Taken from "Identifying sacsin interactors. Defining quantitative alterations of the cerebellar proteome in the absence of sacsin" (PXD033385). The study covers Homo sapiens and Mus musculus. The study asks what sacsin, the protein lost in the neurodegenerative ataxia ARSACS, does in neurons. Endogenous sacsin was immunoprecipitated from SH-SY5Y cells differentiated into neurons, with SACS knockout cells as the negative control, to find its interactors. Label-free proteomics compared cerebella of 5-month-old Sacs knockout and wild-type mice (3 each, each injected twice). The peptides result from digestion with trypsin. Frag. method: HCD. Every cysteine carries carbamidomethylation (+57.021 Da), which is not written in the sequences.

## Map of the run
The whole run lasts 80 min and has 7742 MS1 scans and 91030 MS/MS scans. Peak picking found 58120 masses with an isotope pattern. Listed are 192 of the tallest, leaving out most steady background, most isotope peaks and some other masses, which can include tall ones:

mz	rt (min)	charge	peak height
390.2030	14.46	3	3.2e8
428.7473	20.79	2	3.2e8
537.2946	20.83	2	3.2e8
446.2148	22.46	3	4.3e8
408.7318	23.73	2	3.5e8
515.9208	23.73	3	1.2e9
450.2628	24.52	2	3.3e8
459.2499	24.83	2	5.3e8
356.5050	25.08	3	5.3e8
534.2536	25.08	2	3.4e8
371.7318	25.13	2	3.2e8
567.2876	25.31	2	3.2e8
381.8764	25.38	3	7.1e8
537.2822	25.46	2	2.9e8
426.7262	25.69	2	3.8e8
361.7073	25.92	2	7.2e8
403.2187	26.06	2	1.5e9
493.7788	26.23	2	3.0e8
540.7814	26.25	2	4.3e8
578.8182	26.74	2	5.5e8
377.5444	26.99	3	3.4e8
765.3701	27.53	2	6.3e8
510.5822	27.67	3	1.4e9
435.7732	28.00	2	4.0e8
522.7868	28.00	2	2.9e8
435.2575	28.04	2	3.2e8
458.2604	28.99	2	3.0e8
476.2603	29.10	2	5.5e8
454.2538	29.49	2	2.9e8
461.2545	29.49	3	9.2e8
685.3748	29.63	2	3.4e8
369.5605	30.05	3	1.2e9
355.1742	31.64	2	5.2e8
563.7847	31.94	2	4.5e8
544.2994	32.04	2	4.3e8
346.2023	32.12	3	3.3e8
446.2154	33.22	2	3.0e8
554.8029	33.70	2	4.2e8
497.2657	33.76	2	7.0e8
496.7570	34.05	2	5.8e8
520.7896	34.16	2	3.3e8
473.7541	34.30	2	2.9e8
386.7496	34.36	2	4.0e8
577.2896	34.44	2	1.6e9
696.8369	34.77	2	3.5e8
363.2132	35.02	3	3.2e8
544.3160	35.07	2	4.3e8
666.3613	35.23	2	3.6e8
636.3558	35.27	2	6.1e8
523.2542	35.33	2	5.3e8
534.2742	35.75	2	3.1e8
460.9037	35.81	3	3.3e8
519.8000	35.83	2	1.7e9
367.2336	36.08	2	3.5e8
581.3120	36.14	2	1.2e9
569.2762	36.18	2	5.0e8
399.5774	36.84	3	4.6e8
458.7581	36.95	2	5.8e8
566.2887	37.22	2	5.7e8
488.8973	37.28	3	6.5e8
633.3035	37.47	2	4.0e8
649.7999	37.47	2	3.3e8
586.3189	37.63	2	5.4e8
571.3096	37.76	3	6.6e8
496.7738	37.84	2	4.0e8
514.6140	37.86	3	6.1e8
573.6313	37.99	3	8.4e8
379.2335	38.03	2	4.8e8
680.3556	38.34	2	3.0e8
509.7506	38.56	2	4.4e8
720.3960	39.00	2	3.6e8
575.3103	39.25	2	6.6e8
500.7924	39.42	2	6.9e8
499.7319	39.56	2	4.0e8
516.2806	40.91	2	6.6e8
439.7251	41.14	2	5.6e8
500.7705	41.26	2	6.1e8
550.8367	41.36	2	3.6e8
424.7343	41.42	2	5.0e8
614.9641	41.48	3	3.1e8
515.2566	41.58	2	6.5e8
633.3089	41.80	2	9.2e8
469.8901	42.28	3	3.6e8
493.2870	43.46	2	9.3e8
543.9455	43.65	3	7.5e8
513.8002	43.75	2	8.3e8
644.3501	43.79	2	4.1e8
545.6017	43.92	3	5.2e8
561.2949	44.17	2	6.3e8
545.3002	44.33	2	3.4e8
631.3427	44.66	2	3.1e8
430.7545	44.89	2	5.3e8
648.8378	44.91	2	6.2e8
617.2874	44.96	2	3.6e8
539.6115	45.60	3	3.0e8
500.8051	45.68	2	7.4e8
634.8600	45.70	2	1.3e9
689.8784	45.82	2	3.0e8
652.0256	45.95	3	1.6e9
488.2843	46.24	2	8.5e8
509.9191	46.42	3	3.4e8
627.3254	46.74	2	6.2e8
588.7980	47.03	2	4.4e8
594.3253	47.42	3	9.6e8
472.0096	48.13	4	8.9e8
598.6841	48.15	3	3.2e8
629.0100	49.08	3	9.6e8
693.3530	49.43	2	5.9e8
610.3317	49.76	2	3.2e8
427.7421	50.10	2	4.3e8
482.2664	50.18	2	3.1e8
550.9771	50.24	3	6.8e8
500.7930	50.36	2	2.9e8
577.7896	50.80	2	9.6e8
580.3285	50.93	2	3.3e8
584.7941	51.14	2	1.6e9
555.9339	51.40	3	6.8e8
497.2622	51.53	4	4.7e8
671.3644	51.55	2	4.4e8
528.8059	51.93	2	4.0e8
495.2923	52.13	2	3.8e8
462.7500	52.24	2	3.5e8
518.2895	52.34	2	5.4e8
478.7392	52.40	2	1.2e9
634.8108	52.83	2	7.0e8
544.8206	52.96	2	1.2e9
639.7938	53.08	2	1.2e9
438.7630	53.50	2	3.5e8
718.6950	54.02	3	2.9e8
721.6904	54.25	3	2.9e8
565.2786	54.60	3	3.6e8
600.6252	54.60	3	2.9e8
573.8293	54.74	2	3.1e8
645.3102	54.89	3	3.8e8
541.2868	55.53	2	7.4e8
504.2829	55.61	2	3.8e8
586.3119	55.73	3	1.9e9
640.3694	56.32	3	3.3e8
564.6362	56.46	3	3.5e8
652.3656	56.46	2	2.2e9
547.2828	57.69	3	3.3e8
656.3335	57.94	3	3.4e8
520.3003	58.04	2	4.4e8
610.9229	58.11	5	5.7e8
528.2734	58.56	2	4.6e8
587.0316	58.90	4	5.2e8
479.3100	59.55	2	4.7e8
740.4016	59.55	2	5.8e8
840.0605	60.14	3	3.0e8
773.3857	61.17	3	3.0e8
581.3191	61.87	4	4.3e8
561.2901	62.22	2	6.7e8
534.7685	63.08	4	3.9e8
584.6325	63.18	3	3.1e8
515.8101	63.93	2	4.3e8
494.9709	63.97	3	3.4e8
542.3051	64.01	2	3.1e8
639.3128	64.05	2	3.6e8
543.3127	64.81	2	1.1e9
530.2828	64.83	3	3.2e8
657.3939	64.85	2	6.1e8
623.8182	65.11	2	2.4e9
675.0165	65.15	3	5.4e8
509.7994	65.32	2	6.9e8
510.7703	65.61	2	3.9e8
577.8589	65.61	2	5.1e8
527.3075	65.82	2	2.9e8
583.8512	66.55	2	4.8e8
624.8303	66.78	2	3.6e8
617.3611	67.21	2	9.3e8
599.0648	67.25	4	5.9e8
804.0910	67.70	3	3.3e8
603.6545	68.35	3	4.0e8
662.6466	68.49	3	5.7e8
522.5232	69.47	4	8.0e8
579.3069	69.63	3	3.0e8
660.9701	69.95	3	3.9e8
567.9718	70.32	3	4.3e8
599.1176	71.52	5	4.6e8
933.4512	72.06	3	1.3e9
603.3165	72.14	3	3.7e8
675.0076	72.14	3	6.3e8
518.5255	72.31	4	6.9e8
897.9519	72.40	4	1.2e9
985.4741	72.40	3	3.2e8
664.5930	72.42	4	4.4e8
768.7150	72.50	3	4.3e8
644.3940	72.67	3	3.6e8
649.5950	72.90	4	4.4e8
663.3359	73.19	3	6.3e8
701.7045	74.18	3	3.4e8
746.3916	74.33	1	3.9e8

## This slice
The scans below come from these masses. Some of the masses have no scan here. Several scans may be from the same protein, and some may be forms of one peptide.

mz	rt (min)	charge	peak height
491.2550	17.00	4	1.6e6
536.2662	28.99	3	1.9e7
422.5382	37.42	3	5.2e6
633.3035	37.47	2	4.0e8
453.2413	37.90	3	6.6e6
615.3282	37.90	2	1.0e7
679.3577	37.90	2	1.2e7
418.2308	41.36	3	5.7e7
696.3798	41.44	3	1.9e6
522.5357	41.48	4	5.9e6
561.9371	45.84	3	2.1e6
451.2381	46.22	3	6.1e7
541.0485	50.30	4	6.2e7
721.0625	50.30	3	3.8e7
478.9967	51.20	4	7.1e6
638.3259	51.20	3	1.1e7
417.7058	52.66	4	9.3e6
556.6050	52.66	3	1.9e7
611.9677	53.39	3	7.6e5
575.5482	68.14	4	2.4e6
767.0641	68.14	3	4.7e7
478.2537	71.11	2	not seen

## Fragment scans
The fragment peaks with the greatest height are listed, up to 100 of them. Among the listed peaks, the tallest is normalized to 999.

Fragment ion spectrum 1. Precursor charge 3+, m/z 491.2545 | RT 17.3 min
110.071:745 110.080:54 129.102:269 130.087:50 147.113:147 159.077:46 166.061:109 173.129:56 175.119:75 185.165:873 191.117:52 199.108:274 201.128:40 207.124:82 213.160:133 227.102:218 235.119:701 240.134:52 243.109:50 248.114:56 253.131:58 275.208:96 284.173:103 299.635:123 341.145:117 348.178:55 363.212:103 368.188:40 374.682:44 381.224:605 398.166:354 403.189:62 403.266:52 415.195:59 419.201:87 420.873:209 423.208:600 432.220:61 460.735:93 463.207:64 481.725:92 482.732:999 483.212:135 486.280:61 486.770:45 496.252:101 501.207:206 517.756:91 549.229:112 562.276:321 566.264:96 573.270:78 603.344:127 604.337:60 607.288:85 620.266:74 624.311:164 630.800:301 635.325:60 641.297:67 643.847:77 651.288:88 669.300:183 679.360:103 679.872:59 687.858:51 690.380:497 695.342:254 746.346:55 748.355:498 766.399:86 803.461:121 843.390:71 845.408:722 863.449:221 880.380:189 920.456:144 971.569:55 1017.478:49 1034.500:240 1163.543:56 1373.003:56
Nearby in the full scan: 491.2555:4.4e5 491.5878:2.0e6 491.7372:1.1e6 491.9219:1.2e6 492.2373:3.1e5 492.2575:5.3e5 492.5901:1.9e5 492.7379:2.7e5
Fragment matches: -
Peptide: unknown

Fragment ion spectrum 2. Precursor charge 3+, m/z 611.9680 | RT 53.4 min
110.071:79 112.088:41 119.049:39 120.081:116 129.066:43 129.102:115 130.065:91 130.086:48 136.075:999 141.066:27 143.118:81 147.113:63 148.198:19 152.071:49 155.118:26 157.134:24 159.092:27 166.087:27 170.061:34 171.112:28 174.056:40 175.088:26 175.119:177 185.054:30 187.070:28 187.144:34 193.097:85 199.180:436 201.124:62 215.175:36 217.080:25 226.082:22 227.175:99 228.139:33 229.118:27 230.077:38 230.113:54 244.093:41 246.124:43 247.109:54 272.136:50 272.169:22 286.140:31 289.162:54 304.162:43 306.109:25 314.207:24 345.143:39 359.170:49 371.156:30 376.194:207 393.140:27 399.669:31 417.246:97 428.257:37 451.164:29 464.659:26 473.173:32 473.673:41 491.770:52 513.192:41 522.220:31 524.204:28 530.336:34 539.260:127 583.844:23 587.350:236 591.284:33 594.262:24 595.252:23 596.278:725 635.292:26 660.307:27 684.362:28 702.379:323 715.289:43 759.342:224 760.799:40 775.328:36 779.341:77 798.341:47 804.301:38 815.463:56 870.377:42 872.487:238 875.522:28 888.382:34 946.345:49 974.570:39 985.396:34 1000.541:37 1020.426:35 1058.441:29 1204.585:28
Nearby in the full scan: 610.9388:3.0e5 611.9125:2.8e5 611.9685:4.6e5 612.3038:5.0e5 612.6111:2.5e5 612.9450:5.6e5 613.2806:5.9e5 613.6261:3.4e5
Fragment matches: y1 +R (175.119) | y2 +E (304.162) | y3 +L (417.246) | y4 +L (530.336) | y5 +G (587.350) | y6 +D (702.379) | y7 +L (815.463) | y8 +G (872.487) | y9 +Q (1000.541) | b2 +AG (129.066) | b3 +T (230.113) | b4 +D (345.143) | y6-H2O (684.362) | y9-H2O^2 (491.770) | b6-H2O (513.192) | b8-H2O (715.289) | internal GLD (286.140) | imm(R-NH3) (112.088)
Peptide: AGTDGETTTQGLDGLLER, probability 99%

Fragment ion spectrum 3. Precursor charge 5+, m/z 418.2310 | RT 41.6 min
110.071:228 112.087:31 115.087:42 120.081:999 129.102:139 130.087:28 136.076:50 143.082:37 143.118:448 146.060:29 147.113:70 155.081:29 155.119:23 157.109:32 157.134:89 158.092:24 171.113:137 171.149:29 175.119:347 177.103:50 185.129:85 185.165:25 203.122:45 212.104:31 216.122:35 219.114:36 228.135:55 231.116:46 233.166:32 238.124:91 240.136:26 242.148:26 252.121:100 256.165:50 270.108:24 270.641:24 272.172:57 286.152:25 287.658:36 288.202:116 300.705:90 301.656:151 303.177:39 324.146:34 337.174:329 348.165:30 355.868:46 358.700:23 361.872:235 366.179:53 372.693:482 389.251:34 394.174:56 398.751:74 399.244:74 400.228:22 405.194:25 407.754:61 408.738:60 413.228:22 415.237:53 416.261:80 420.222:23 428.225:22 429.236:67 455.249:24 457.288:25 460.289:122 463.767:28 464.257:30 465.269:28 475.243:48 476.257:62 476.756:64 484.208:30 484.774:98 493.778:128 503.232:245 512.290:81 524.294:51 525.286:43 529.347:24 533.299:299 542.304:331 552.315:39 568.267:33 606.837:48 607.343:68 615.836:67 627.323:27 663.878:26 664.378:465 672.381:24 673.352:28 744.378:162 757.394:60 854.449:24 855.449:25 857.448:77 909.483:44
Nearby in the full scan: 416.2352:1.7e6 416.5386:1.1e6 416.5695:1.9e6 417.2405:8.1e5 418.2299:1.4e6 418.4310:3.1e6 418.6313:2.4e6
Fragment matches: y1 +R (175.119) | y4^2 +RLR (300.705) | y6^2 +VD (407.754) | y6^3 (272.172) | y7^2 +D (465.269) | y8^2 +G (493.778) | y9^2 +P (542.304) | y9^3 (361.872) | y10^2 +F (615.836) | y11^2 +L (672.381) | b3 +HLD (366.179) | b4 +H (503.232) | b4^2 (252.121) | b5^2 +V (301.656) | b6^2 +A (337.174) | b7 +A (744.378) | b7^2 (372.693) | b8^2 +L (429.236) | y1-H2O (157.109) | y1-NH3 (158.092) | y6-H2O^2 (398.751) | y6-NH3^2 (399.244) | y8-H2O^2 (484.774) | y9-H2O^2 (533.299) | y10-H2O^2 (606.837) | b3-H2O (348.165) | a4 (475.243) | internal AA-CO (115.087) | internal AA (143.082) | internal PG (155.081) | internal AL-CO (157.134) | internal AL (185.129) | internal VAA (242.148) | internal AAL (256.165) | internal PGD (270.108) | imm(H) (110.071) | imm(R-NH3) (112.087) | imm(F) (120.081) | y10-H2O^2 M+1 (607.343)
Peptide: HLDHVAALFPGDVDRLRR, probability 99%
Further peaks fit a co-eluting peptide: GIGFAITR, charge 2, m/z 417.74; its peaks: b2 (171.113) | b3 (228.135) | y3 (389.251) | y4 (460.289) | y6 (664.378)

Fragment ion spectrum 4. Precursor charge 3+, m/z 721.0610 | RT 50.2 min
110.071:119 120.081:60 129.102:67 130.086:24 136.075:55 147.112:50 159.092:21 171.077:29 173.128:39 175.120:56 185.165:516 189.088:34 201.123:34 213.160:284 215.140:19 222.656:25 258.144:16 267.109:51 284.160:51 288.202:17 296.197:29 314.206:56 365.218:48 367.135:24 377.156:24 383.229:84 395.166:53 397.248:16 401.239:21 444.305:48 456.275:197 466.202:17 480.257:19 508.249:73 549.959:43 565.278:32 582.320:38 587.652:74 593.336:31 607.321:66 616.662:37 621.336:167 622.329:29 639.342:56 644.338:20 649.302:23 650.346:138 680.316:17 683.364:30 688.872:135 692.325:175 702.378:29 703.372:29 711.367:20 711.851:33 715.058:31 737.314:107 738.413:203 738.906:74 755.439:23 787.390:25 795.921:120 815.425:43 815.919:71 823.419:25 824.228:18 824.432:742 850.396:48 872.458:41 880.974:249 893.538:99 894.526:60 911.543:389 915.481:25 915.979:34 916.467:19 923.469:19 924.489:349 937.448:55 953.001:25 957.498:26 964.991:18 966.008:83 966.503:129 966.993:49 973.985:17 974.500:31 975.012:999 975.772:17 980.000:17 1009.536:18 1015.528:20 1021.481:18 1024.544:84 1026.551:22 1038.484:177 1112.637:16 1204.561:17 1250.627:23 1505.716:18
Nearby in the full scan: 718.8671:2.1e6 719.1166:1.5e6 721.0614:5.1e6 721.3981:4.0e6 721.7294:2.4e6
Fragment matches: y1 +R (175.120) | y2 +L (288.202) | y3 +R (444.305) | y3^2 (222.656) | y8 (911.543) | y8^2 (456.275) | y10^2 +HD (582.320) | y11^2 +N (639.342) | y12^2 +V (688.872) | y13^2 +V (738.413) | y14^2 +D (795.921) | y15^2 +G (824.432) | y16^2 +I (880.974) | y17^2 +S (924.489) | y17^3 (616.662) | y18^2 +T (975.012) | y18^3 (650.346) | y19^2 +V (1024.544) | y19^3 (683.364) | b2 +LV (213.160) | b3 +T (314.206) | b4 +S (401.239) | b12 (1250.627) | y8-H2O (893.538) | y9-NH3 (1009.536) | y15-H2O^2 (815.425) | y15-NH3^2 (815.919) | y16-NH3^2 (872.458) | y17-H2O^2 (915.481) | y17-NH3^2 (915.979) | y18-H2O^2 (966.008) | y18-NH3^2 (966.503) | b3-H2O (296.197) | b4-H2O (383.229) | a2 (185.165) | precursor-H2O^3 (715.058) | internal TS-H2O (171.077) | internal VT-CO (173.128) | internal TS (189.088) | internal VT (201.123) | internal SIG (258.144) | internal NHD (367.135) | internal VNHD (466.202) | imm(H) (110.071)
Peptide: LVTSIGDVVNHDPVVGDRLR, probability 99%

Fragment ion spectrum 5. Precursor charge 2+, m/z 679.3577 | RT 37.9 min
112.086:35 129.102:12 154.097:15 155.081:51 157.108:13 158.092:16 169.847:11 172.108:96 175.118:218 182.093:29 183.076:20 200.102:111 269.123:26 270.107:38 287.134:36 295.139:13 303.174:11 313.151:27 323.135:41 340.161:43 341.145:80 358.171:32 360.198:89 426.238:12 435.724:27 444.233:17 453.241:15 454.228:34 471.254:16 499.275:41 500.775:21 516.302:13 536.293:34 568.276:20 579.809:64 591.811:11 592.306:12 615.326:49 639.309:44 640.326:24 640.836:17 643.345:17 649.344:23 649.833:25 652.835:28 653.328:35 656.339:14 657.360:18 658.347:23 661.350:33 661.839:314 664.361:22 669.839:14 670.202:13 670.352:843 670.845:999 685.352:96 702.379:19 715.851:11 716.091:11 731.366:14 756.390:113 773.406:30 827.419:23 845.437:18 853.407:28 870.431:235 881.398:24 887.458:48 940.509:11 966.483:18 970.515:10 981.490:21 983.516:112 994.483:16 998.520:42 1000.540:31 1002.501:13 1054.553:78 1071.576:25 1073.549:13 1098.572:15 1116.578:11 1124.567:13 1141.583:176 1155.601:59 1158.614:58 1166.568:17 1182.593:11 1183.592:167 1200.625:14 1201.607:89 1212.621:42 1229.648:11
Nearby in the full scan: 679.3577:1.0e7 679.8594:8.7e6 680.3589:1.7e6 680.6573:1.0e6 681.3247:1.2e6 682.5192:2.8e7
Fragment matches: y1 +R (175.118) | y2 +Q (303.174) | y3 +G (360.198) | y4 +R (516.302) | y5 +W (702.379) | y6 +A (773.406) | y7 +N (887.458) | y7^2 (444.233) | y8 +L (1000.540) | y8^2 (500.775) | y9 +A (1071.576) | y9^2 (536.293) | y10 +S (1158.614) | y10^2 (579.809) | y11 +A (1229.648) | y11^2 (615.326) | b2 +QA (200.102) | b3 +S (287.134) | b4 +A (358.171) | b5 +L (471.254) | b7 +NA (656.339) | b9 +WR (998.520) | b11 +GQ (1183.592) | b11^2 (592.306) | y1-H2O (157.108) | y1-NH3 (158.092) | y4-NH3 (499.275) | y5-NH3 (685.352) | y6-NH3 (756.390) | y7-NH3 (870.431) | y7-NH3^2 (435.724) | y8-NH3 (983.516) | y9-NH3 (1054.553) | y10-NH3 (1141.583) | y11-NH3 (1212.621) | b2-H2O (182.093) | b2-NH3 (183.076) | b3-H2O (269.123) | b3-NH3 (270.107) | b4-H2O (340.161) | b4-NH3 (341.145) | b5-H2O (453.241) | b5-NH3 (454.228) | b6-NH3 (568.276) | b7-NH3 (639.309) | b9-NH3 (981.490) | b11-NH3 (1166.568) | a2 (172.108) | a9 (970.515) | a11 (1155.601) | precursor-H2O^2 (670.352) | precursor-NH3^2 (670.845) | imm(R-NH3) (112.086)
Peptide: QASALNAWRGQR, probability 99%

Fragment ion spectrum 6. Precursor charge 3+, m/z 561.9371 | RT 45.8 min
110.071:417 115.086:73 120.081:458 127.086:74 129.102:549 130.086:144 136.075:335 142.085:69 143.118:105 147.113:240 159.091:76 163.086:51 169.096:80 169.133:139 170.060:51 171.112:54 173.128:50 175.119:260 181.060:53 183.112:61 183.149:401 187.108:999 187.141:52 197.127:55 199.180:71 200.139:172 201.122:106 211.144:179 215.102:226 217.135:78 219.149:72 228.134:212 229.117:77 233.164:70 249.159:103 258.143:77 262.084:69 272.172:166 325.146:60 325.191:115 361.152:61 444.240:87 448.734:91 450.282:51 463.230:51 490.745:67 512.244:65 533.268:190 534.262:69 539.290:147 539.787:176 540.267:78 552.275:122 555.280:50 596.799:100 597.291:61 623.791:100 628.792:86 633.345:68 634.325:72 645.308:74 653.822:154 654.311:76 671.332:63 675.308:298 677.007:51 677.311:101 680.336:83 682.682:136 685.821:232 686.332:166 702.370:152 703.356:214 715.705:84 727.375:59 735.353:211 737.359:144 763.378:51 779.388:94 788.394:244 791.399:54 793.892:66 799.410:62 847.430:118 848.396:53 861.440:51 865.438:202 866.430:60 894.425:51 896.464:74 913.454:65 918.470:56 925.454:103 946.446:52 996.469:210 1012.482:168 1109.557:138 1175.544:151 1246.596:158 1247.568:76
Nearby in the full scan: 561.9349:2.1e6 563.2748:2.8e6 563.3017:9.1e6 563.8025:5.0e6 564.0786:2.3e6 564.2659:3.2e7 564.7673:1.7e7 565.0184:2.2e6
Fragment matches: y1 +K (147.113) | y3 +RF (450.282) | y5 +HD (702.370) | y6 +Y (865.438) | y7 +M (996.469) | y8 +L (1109.557) | y8^2 (555.280) | y9^2 +M(+15.99) (628.792) | y10^2 +N (685.821) | y11^2 +V (735.353) | b2 +DV (215.102) | y1-H2O (129.102) | y1-NH3 (130.086) | y3-NH3^2 (217.135) | y6-H2O (847.430) | y6-NH3 (848.396) | y9-CH4SO^2 (596.799) | y10-CH4SO^2 (653.822) | y10-NH3^2 (677.311) | y11-CH4SO^2 (703.356) | a2 (187.108) | internal VNM(+15.99) (361.152) | imm(H) (110.071) | imm(F) (120.081) | imm(Y) (136.075)
Peptide: DVVNM(+15.99)LMYHDRFK, probability 99%

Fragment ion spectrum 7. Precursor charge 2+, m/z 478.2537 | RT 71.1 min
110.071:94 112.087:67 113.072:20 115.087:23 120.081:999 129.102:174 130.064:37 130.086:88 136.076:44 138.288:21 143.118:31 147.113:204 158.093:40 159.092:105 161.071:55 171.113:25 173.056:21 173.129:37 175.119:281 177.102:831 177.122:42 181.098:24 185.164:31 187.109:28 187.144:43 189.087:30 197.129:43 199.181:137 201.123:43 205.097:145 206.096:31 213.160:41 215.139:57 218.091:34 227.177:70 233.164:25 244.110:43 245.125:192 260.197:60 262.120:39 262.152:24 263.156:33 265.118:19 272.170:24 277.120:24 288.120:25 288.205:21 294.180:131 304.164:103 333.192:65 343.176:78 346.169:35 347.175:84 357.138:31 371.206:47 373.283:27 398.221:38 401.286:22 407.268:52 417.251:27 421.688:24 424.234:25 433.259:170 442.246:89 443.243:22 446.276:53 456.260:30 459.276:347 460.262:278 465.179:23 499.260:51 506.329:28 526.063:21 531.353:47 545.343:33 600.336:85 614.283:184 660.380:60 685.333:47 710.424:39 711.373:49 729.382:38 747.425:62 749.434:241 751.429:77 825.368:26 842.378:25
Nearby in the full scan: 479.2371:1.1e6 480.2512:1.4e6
Fragment matches: -
Peptide: none found

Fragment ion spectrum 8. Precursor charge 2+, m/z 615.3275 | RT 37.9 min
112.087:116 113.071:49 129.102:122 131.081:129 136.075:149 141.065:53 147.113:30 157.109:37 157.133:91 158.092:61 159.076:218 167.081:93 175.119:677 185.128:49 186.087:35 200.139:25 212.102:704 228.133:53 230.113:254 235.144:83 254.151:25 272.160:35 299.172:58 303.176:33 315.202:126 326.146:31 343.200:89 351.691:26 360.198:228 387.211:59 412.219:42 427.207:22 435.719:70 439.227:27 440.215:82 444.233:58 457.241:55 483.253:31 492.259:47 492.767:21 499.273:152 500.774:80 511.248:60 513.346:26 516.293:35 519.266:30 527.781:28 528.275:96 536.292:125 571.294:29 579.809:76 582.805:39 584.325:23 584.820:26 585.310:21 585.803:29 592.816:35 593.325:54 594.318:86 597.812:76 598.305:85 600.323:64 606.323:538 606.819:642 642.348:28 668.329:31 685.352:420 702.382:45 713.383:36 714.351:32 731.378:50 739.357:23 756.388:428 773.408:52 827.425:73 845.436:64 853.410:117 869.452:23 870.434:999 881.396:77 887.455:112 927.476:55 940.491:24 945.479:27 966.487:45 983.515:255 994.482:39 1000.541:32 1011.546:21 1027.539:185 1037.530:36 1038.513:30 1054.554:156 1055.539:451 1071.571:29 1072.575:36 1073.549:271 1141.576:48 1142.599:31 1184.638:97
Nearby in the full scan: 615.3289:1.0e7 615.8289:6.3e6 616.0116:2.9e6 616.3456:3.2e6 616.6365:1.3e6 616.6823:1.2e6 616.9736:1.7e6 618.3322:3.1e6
Compared with scan 5, this peptide measures about 128.06 Da lighter. The two peak together, so the shorter may have broken off the longer in the ion source. Recurring here: scan 5's y6, y7, y7^2, y8, y8^2, y9, y9^2 and y10^2. Shifted by that mass: that scan's b3 to 159.076 (b2 here), b4 to 230.113 (b3 here), b5 to 343.200 (b4 here), b7 to 528.275 (b6 here), b11 to 1055.539 (b10 here).
Fragment matches: y1 +R (175.119) | y2 +Q (303.176) | y3 +G (360.198) | y4 +R (516.293) | y5 +W (702.382) | y5^2 (351.691) | y6 +A (773.408) | y6^2 (387.211) | y7 +N (887.455) | y7^2 (444.233) | y8 +L (1000.541) | y8^2 (500.774) | y9 +A (1071.571) | y9^2 (536.292) | y10^2 +S (579.809) | b2 +AS (159.076) | b3 +A (230.113) | b4 +L (343.200) | b5 +N (457.241) | b6 +A (528.275) | b7 +W (714.351) | b9 +RG (927.476) | b10 +Q (1055.539) | y1-H2O (157.109) | y1-NH3 (158.092) | y4-NH3 (499.273) | y5-NH3 (685.352) | y6-NH3 (756.388) | y7-NH3 (870.434) | y7-NH3^2 (435.719) | y8-NH3 (983.515) | y8-NH3^2 (492.259) | y9-NH3 (1054.554) | y9-NH3^2 (527.781) | y10-NH3 (1141.576) | y10-NH3^2 (571.294) | b2-H2O (141.065) | b3-H2O (212.102) | b5-H2O (439.227) | b5-NH3 (440.215) | b6-NH3 (511.248) | b10-H2O (1037.530) | b10-NH3 (1038.513) | b10-H2O^2 (519.266) | a2 (131.081) | a4 (315.202) | a10 (1027.539) | precursor-H2O^2 (606.323) | precursor-NH3^2 (606.819) | internal AL-CO (157.133) | internal AL (185.128) | internal NA (186.087) | internal LN-CO (200.139) | internal LN (228.133) | internal SAL-H2O (254.151) | internal SAL (272.160) | internal ALN (299.172) | imm(R-NH3) (112.087) | y9 M+1 (1072.575)
Peptide: ASALNAWRGQR, probability 99%

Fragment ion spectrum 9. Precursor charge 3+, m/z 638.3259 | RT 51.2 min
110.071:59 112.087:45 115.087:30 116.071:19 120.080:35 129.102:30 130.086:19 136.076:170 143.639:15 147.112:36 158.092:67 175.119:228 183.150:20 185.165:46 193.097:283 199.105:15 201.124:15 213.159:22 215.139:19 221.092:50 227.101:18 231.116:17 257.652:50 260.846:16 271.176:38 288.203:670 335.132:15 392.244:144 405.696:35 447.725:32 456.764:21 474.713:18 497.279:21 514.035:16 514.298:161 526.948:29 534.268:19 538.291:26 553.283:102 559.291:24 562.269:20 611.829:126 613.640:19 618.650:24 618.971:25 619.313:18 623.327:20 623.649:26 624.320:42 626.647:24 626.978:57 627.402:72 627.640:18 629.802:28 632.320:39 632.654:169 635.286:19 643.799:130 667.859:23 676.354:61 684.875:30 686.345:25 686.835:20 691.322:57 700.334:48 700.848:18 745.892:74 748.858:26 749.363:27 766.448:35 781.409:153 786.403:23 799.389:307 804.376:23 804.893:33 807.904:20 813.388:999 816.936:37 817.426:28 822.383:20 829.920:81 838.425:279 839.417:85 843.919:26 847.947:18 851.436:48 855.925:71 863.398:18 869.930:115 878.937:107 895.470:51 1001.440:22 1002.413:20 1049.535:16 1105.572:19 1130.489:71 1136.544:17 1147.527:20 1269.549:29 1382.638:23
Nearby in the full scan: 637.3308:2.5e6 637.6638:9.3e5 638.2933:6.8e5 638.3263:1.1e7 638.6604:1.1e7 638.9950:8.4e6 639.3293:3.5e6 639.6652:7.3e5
Fragment matches: y1 +R (175.119) | y2 +L (288.203) | y4 +PE (514.298) | y4^2 (257.652) | y6^2 +RL (392.244) | y7^2 +E (456.764) | y8^2 +Y (538.291) | y9^2 +F (611.829) | y10^2 +E (676.354) | y12^3 +AR (526.948) | b2 +GY (221.092) | b3 +N (335.132) | b5 +AR (562.269) | b6 +E (691.322) | b8 +FY (1001.440) | b9 +E (1130.489) | b10^2 +R (643.799) | b11^2 +L (700.334) | b12^2 +P (748.858) | b13^2 +E (813.388) | b14^2 +L (869.930) | y1-NH3 (158.092) | y2-NH3 (271.176) | y6-NH3 (766.448) | y11-NH3^2 (745.892) | y12-NH3^2 (781.409) | y13-NH3^2 (838.425) | b10-NH3 (1269.549) | b10-NH3^2 (635.286) | b11-NH3 (1382.638) | b13-H2O^2 (804.376) | a2 (193.097) | precursor-H2O^3 (632.320) | precursor-NH3^3 (632.654) | internal PE-CO (199.105) | internal PE (227.101) | imm(R-NH3) (112.087) | imm(F) (120.080) | imm(Y) (136.076) | b12^2 M+1 (749.363)
Peptide: GYNAREFYERLPELR, probability 99%

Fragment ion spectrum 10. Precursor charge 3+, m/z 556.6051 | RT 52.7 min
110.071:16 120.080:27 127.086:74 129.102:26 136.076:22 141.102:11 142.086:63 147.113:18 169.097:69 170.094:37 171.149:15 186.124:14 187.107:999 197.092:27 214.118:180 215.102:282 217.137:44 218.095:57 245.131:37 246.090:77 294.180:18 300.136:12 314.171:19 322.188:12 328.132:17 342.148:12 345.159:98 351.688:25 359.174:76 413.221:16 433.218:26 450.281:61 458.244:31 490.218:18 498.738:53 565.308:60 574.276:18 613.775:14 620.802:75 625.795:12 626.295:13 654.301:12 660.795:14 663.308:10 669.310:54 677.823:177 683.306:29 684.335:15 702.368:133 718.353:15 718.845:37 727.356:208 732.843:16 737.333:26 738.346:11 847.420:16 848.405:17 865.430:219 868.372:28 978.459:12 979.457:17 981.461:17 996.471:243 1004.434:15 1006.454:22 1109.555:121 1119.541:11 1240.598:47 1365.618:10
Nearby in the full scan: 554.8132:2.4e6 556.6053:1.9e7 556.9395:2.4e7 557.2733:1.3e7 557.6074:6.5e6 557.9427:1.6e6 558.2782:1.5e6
Relative to scan 6, the neutral mass is about 16.00 Da lighter. The peaks in common include that scan's b2, y1, y3, y5, y6, y7 and y8. Shifted by that mass, divided by the ion's charge: scan 6's y9^2 to 620.802, y10^2 to 677.823, y11^2 to 727.356.
Fragment matches: y1 +K (147.113) | y2 +F (294.180) | y3 +R (450.281) | y4 +D (565.308) | y5 +H (702.368) | y5^2 (351.688) | y6 +Y (865.430) | y6^2 (433.218) | y7 +M (996.471) | y7^2 (498.738) | y8 +L (1109.555) | y9 +M (1240.598) | y9^2 (620.802) | y10^2 +N (677.823) | y11^2 +V (727.356) | b2 +DV (215.102) | b3 +V (314.171) | y1-H2O (129.102) | y6-H2O (847.420) | y6-NH3 (848.405) | y7-H2O (978.459) | y10-NH3^2 (669.310) | y11-H2O^2 (718.353) | y11-NH3^2 (718.845) | b2-H2O (197.092) | a2 (187.107) | internal VN-CO (186.124) | internal VN (214.118) | internal ML-CO (217.137) | internal NM-CO (218.095) | internal ML (245.131) | internal NM (246.090) | internal VNM (345.159) | internal NML (359.174) | internal VNML (458.244) | internal NMLM (490.218) | imm(H) (110.071) | imm(F) (120.080) | imm(Y) (136.076)
Peptide: DVVNMLMYHDRFK, probability 99%

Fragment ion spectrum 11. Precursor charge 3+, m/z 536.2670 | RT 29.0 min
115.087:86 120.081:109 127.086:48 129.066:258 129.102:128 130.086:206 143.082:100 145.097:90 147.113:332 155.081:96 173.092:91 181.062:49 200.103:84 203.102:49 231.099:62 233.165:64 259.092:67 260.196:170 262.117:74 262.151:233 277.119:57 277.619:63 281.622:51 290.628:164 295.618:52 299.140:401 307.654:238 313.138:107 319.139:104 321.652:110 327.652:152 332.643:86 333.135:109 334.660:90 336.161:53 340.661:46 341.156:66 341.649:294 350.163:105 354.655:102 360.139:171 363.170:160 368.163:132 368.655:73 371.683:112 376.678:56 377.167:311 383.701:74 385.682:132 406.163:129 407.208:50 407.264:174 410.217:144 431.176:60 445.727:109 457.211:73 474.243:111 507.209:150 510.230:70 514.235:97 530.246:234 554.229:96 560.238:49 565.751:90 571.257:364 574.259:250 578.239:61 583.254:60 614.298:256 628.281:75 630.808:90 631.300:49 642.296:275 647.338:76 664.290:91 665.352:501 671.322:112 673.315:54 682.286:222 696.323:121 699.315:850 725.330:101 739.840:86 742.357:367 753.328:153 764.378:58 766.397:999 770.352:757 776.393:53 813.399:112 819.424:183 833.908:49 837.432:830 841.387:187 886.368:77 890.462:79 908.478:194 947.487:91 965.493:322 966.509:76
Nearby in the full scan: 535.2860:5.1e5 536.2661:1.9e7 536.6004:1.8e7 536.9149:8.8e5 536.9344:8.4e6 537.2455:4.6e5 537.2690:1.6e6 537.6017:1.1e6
Fragment matches: y1 +K (147.113) | y2 +I (260.196) | y3 +F (407.264) | y5 +EE (665.352) | y6 +T (766.397) | y6^2 (383.701) | y7 +A (837.432) | y8 +A (908.478) | y9 +G (965.493) | b4 (457.211) | b5 +N (571.257) | b6 +A (642.296) | b6^2 (321.652) | b7 +G (699.315) | b7^2 (350.163) | b8 +A (770.352) | b8^2 (385.682) | b9 +A (841.387) | y1-H2O (129.102) | y1-NH3 (130.086) | y5-H2O (647.338) | y7-H2O (819.424) | y7-H2O^2 (410.217) | y8-H2O (890.462) | y9-H2O (947.487) | y9-H2O^2 (474.243) | b5-NH3 (554.229) | b5-NH3^2 (277.619) | b6-NH3^2 (313.138) | b7-NH3 (682.286) | b7-H2O^2 (341.156) | b7-NH3^2 (341.649) | b8-NH3 (753.328) | b8-H2O^2 (376.678) | b8-NH3^2 (377.167) | a6 (614.298) | a7 (671.322) | a8 (742.357) | a9 (813.399) | internal AA-CO (115.087) | internal AG (129.066) | internal AA (143.082) | internal AT-CO (145.097) | internal AT-H2O (155.081) | internal AT (173.092) | internal AGA (200.103) | internal TE-CO (203.102) | internal TE (231.099) | internal EE (259.092) | internal EF (277.119) | internal TEE (360.139) | internal EEF (406.163) | internal ATEE (431.176) | internal TEEF (507.209) | internal QRDN (514.235) | imm(F) (120.081)
Peptide: GQRDNAGAATEEFIK, probability 99%

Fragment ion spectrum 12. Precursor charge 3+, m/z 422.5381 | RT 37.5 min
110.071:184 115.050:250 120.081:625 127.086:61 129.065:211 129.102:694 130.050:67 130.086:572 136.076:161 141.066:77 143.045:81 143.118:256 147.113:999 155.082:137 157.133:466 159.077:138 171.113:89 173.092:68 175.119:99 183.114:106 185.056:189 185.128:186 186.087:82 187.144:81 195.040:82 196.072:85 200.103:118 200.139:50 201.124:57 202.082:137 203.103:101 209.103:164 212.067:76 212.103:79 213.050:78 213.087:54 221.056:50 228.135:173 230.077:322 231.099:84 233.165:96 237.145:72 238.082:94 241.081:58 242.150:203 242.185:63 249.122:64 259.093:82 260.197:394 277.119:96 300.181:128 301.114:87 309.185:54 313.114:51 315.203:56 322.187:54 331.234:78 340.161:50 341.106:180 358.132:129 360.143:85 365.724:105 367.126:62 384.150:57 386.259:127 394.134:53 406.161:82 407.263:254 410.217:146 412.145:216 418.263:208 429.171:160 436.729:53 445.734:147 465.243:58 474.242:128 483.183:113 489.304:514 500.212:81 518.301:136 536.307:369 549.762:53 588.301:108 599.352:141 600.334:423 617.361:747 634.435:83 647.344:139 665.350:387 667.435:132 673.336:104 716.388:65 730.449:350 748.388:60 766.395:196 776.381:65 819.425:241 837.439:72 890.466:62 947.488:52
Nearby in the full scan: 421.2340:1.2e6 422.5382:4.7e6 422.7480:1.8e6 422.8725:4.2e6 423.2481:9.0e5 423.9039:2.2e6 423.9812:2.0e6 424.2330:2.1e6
Against scan 11, the neutral mass is about 341.19 Da lighter. The peaks in common include that scan's y1, y2, y3, y5, y6 and y7. Moved by the same mass: that scan's b5 to 230.077 (b2 here), b6 to 301.114 (b3 here), b7 to 358.132 (b4 here), b8 to 429.171 (b5 here), b9 to 500.212 (b6 here).
Fragment matches: y1 +K (147.113) | y2 +I (260.197) | y3 +F (407.263) | y4 +E (536.307) | y5 +E (665.350) | y6 +T (766.395) | y7 +A (837.439) | b2 +DN (230.077) | b3 +A (301.114) | b4 +G (358.132) | b5 +A (429.171) | b6 +A (500.212) | y1-H2O (129.102) | y1-NH3 (130.086) | y2-H2O (242.185) | y4-H2O (518.301) | y5-H2O (647.344) | y6-H2O (748.388) | y7-H2O (819.425) | y7-H2O^2 (410.217) | y8-H2O (890.466) | y8-H2O^2 (445.734) | y9-H2O (947.488) | y9-H2O^2 (474.242) | b2-H2O (212.067) | b2-NH3 (213.050) | b4-NH3 (341.106) | b5-NH3 (412.145) | b6-NH3 (483.183) | a2 (202.082) | internal AG (129.065) | internal AT-H2O (155.082) | internal AT (173.092) | internal NA (186.087) | internal AGA (200.103) | internal TE-CO (203.103) | internal TE-H2O (213.087) | internal TE (231.099) | internal EE-H2O (241.081) | internal EF-CO (249.122) | internal EE (259.093) | internal EF (277.119) | internal TEE (360.143) | internal EEF (406.161) | imm(F) (120.081)
Peptide: DNAGAATEEFIK, probability 99%

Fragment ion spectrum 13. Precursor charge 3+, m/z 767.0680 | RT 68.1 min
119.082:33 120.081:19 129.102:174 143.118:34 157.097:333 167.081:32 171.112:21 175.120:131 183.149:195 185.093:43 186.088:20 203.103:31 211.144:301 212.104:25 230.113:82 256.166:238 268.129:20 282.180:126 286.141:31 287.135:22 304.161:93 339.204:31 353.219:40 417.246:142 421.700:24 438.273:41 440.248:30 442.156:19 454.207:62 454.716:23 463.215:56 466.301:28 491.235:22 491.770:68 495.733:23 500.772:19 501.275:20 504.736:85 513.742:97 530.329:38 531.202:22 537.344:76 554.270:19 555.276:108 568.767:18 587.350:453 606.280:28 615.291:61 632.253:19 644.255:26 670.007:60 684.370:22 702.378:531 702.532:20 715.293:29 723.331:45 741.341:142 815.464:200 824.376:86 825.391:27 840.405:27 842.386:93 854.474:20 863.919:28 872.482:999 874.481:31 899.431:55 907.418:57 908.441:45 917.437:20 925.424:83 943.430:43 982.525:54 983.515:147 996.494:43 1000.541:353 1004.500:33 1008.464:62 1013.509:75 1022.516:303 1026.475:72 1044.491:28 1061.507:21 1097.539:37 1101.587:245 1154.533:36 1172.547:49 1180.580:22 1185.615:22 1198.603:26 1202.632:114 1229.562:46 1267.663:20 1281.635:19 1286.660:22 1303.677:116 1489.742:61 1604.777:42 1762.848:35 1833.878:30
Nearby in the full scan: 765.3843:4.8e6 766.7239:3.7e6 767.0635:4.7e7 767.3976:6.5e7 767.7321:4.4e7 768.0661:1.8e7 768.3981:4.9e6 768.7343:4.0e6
Against scan 2, this peptide measures about 465.30 Da heavier. Recurring here: scan 2's y2, y3, y4, y5, y6, y7, y8 and y9.
Fragment matches: y1 +R (175.120) | y2 +E (304.161) | y3 +L (417.246) | y4 +L (530.329) | y5 +G (587.350) | y6 +D (702.378) | y7 +L (815.464) | y8 +G (872.482) | y9 +Q (1000.541) | y9^2 (500.772) | y10 +T (1101.587) | y11 +T (1202.632) | y12 +T (1303.677) | y14 +GE (1489.742) | y15 +D (1604.777) | y17 +GT (1762.848) | y18 +A (1833.878) | y18^2 (917.437) | y20^2 +PL (1022.516) | b2 +GV (157.097) | b3 +V (256.166) | b4 +P (353.219) | b5 +L (466.301) | b6 +A (537.344) | b11 (996.494) | b12 +T (1097.539) | b13 +T (1198.603) | y2-NH3 (287.135) | y6-H2O (684.370) | y8-H2O (854.474) | y9-H2O (982.525) | y9-NH3 (983.515) | y9-H2O^2 (491.770) | y11-NH3 (1185.615) | y12-NH3 (1286.660) | y18-H2O^2 (908.441) | y20-H2O^2 (1013.509) | b13-H2O (1180.580) | b14-H2O (1281.635) | a2 (129.102) | internal GL-CO (143.118) | internal GL (171.112) | internal PL-CO (183.149) | internal TT-H2O (185.093) | internal QG (186.088) | internal TT (203.103) | internal PL (211.144) | internal TQ-H2O (212.104) | internal TQ (230.113) | internal PLA (282.180) | internal GLD (286.141) | internal PLAG (339.204) | internal PLAGT (440.248) | internal PLAGTD (555.276) | y9^2 M+1 (501.275)
Peptide: GVVPLAGTDGETTTQGLDGLLER, probability 90%

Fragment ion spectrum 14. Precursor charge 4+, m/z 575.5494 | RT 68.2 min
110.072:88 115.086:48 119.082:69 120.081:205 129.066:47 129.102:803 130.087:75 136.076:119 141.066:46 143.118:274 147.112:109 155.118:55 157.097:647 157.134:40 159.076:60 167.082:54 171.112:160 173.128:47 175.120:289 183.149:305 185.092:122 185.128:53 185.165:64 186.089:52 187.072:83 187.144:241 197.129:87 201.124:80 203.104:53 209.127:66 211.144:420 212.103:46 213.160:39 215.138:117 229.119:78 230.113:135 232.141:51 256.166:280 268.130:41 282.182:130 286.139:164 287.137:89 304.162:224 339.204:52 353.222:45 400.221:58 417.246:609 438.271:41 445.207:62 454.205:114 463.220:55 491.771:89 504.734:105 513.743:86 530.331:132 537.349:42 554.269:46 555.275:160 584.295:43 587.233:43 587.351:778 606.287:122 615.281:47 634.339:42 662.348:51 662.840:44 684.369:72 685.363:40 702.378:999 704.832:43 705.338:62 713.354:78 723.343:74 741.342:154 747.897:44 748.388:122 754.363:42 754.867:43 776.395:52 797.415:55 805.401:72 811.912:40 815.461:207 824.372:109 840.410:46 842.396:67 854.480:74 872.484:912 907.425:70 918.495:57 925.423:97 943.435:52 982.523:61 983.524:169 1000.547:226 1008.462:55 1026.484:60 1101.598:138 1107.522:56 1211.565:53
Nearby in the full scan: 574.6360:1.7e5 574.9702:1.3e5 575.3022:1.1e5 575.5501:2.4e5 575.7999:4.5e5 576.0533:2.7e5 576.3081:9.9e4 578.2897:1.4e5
Same neutral mass as scan 13, at another charge and at about the same time. Shared peaks include scan 13's y3, y4, y5, y6, y7, y8, y9 and y10.
Fragment matches: y1 +R (175.120) | y2 +E (304.162) | y3 +L (417.246) | y3^2 (209.127) | y4 +L (530.331) | y5 +G (587.351) | y6 +D (702.378) | y7 +L (815.461) | y8 +G (872.484) | y9 +Q (1000.547) | y10 +T (1101.598) | b2 +GV (157.097) | b3 +V (256.166) | b4 +P (353.222) | y2-NH3 (287.137) | y3-NH3 (400.221) | y6-H2O (684.369) | y8-H2O (854.480) | y9-H2O (982.523) | y9-NH3 (983.524) | y9-H2O^2 (491.771) | a2 (129.102) | internal AG (129.066) | internal GT-H2O (141.066) | internal GL-CO (143.118) | internal LA-CO (157.134) | internal GT (159.076) | internal GL (171.112) | internal PL-CO (183.149) | internal TT-H2O (185.092) | internal LA (185.128) | internal QG (186.089) | internal GE (187.072) | internal VP (197.129) | internal LD-CO (201.124) | internal TT (203.104) | internal PL (211.144) | internal TQ-H2O (212.103) | internal LD (229.119) | internal TQ (230.113) | internal PLA (282.182) | internal GLD (286.139) | internal PLAG (339.204) | internal PLAGTD (555.275)
Peptide: GVVPLAGTDGETTTQGLDGLLER, probability 99%

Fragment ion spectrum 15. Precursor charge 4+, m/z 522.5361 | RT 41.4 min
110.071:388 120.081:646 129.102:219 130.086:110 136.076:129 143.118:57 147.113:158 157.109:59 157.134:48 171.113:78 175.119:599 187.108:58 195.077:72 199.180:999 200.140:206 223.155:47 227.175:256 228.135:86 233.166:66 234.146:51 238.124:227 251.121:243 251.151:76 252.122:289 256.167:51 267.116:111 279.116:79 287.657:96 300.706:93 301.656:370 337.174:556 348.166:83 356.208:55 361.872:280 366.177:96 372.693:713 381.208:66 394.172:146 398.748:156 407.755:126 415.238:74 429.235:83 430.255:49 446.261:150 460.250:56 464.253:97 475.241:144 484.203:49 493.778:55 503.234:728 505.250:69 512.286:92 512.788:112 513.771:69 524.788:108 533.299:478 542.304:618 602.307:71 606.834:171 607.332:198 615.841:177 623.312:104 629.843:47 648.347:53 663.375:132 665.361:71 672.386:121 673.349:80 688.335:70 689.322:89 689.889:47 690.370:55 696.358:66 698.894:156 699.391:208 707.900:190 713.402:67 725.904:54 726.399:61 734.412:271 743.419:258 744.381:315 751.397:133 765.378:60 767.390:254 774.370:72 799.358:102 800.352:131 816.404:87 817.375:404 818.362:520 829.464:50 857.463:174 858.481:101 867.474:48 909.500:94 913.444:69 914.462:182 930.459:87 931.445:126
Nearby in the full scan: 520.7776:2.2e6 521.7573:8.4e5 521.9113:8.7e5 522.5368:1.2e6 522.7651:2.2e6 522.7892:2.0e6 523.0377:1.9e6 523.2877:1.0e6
The same neutral mass as scan 3, at another charge and at about the same time. The peaks in common include scan 3's y1, y4^2, y6^2, y8^2, y9^2, y9^3, y10^2 and y11^2.
Fragment matches: y1 +R (175.119) | y4^2 +RLR (300.706) | y6^2 +VD (407.755) | y8^2 +GD (493.778) | y9^2 +P (542.304) | y9^3 (361.872) | y10^2 +F (615.841) | y11^2 +L (672.386) | y12^2 +A (707.900) | y13^2 +A (743.419) | b2 +HL (251.151) | b3 +D (366.177) | b4 +H (503.234) | b4^2 (252.122) | b5 +V (602.307) | b5^2 (301.656) | b6^2 +A (337.174) | b7 +A (744.381) | b7^2 (372.693) | b8 +L (857.463) | b8^2 (429.235) | y1-H2O (157.109) | y6-H2O^2 (398.748) | y9-H2O^2 (533.299) | y10-H2O^2 (606.834) | y11-H2O^2 (663.375) | y12-H2O^2 (698.894) | y12-NH3^2 (699.391) | y13-H2O^2 (734.412) | b3-H2O (348.166) | a2 (223.155) | a4 (475.241) | a8 (829.464) | internal VA-CO (143.118) | internal VA (171.113) | internal AAL (256.167) | internal PGDVD (484.203) | imm(H) (110.071) | imm(F) (120.081) | y10-H2O^2 M+1 (607.332)
Peptide: HLDHVAALFPGDVDRLRR, probability 99%

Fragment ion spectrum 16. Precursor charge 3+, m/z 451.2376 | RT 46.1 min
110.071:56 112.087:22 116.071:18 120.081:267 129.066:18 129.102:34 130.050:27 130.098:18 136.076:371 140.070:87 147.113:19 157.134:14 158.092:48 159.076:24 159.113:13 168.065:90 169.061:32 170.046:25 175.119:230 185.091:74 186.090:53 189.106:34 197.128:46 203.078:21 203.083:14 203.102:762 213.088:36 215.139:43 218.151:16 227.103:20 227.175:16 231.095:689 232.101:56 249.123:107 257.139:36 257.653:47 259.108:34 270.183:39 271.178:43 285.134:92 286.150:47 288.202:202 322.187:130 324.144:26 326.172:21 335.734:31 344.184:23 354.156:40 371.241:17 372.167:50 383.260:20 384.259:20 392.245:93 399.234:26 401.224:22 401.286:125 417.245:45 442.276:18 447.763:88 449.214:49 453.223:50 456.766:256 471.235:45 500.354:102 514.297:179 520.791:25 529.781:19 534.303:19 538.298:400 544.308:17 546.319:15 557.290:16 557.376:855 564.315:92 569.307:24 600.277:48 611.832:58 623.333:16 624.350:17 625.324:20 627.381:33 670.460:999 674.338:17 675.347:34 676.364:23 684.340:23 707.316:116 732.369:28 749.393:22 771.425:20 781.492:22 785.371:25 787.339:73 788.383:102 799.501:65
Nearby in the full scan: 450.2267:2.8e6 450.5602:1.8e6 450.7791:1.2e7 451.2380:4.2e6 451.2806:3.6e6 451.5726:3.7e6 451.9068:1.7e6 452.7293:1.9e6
Relative to scan 9, this peptide measures about 561.26 Da lighter. Recurring here: scan 9's y1, y2, y4, y4^2, y6^2, y7^2, y8^2 and y9^2.
Fragment matches: y1 +R (175.119) | y2 +L (288.202) | y3 +E (417.245) | y4 +P (514.297) | y4^2 (257.653) | y5 +L (627.381) | y6^2 +R (392.245) | y7^2 +E (456.766) | y8^2 +Y (538.298) | y9^2 +F (611.832) | y1-NH3 (158.092) | y2-NH3 (271.178) | y3-H2O (399.234) | y7-H2O^2 (447.763) | y8-NH3^2 (529.781) | b2-H2O (259.108) | b5-H2O (707.316) | a2 (249.123) | internal YER (449.214) | imm(R-NH3) (112.087) | imm(F) (120.081) | imm(Y) (136.076)
Peptide: EFYERLPELR, probability 99%
Further peaks fit a co-eluting peptide: HFSVEGQLEFR, charge 3, m/z 450.23; its peaks: b2 (285.134) | y2 (322.187) | b3 (372.167) | b4 (471.235) | y4 (564.315) | b5 (600.277) | y6 (749.393)

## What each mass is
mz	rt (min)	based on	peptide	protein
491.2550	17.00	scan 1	no label	-
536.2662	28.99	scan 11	GQRDNAGAATEEFIK	Aldoc
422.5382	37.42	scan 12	DNAGAATEEFIK	Aldoc
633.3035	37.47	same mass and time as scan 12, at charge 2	DNAGAATEEFIK	Aldoc
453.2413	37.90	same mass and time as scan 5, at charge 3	QASALNAWRGQR	Aldoc
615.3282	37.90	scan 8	ASALNAWRGQR	Aldoc
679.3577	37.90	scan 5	QASALNAWRGQR	Aldoc
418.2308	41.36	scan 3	HLDHVAALFPGDVDRLRR	Pygb
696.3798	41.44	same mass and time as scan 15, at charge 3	HLDHVAALFPGDVDRLRR	Pygb
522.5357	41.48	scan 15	HLDHVAALFPGDVDRLRR	Pygb
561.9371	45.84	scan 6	DVVNM(+15.99)LMYHDRFK	Pygb
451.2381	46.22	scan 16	EFYERLPELR	Pygb
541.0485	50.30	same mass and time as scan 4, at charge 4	LVTSIGDVVNHDPVVGDRLR	Pygb
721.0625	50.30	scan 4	LVTSIGDVVNHDPVVGDRLR	Pygb
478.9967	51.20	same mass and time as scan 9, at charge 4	GYNAREFYERLPELR	Pygb
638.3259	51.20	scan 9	GYNAREFYERLPELR	Pygb
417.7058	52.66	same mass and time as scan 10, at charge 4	DVVNMLMYHDRFK	Pygb
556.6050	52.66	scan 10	DVVNMLMYHDRFK	Pygb
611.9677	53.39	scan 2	AGTDGETTTQGLDGLLER	Aldoc
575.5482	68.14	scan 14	GVVPLAGTDGETTTQGLDGLLER	Aldoc
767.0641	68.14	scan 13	GVVPLAGTDGETTTQGLDGLLER	Aldoc
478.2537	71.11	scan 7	no label	-

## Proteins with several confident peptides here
- Scans 2, 5, 8, 11, 12, 13 and 14: 6 peptides of Fructose-bisphosphate aldolase C (Aldoc, P05063). These scans cover residues 112-134 and 307-330 of its 363 residues.
- Scans 3, 4, 6, 9, 10, 15 and 16: 5 peptides of Glycogen phosphorylase, brain form (Pygb, Q8CI94). These scans cover residues 411-428, 623-642, 726-740 and 761-773 of its 843 residues.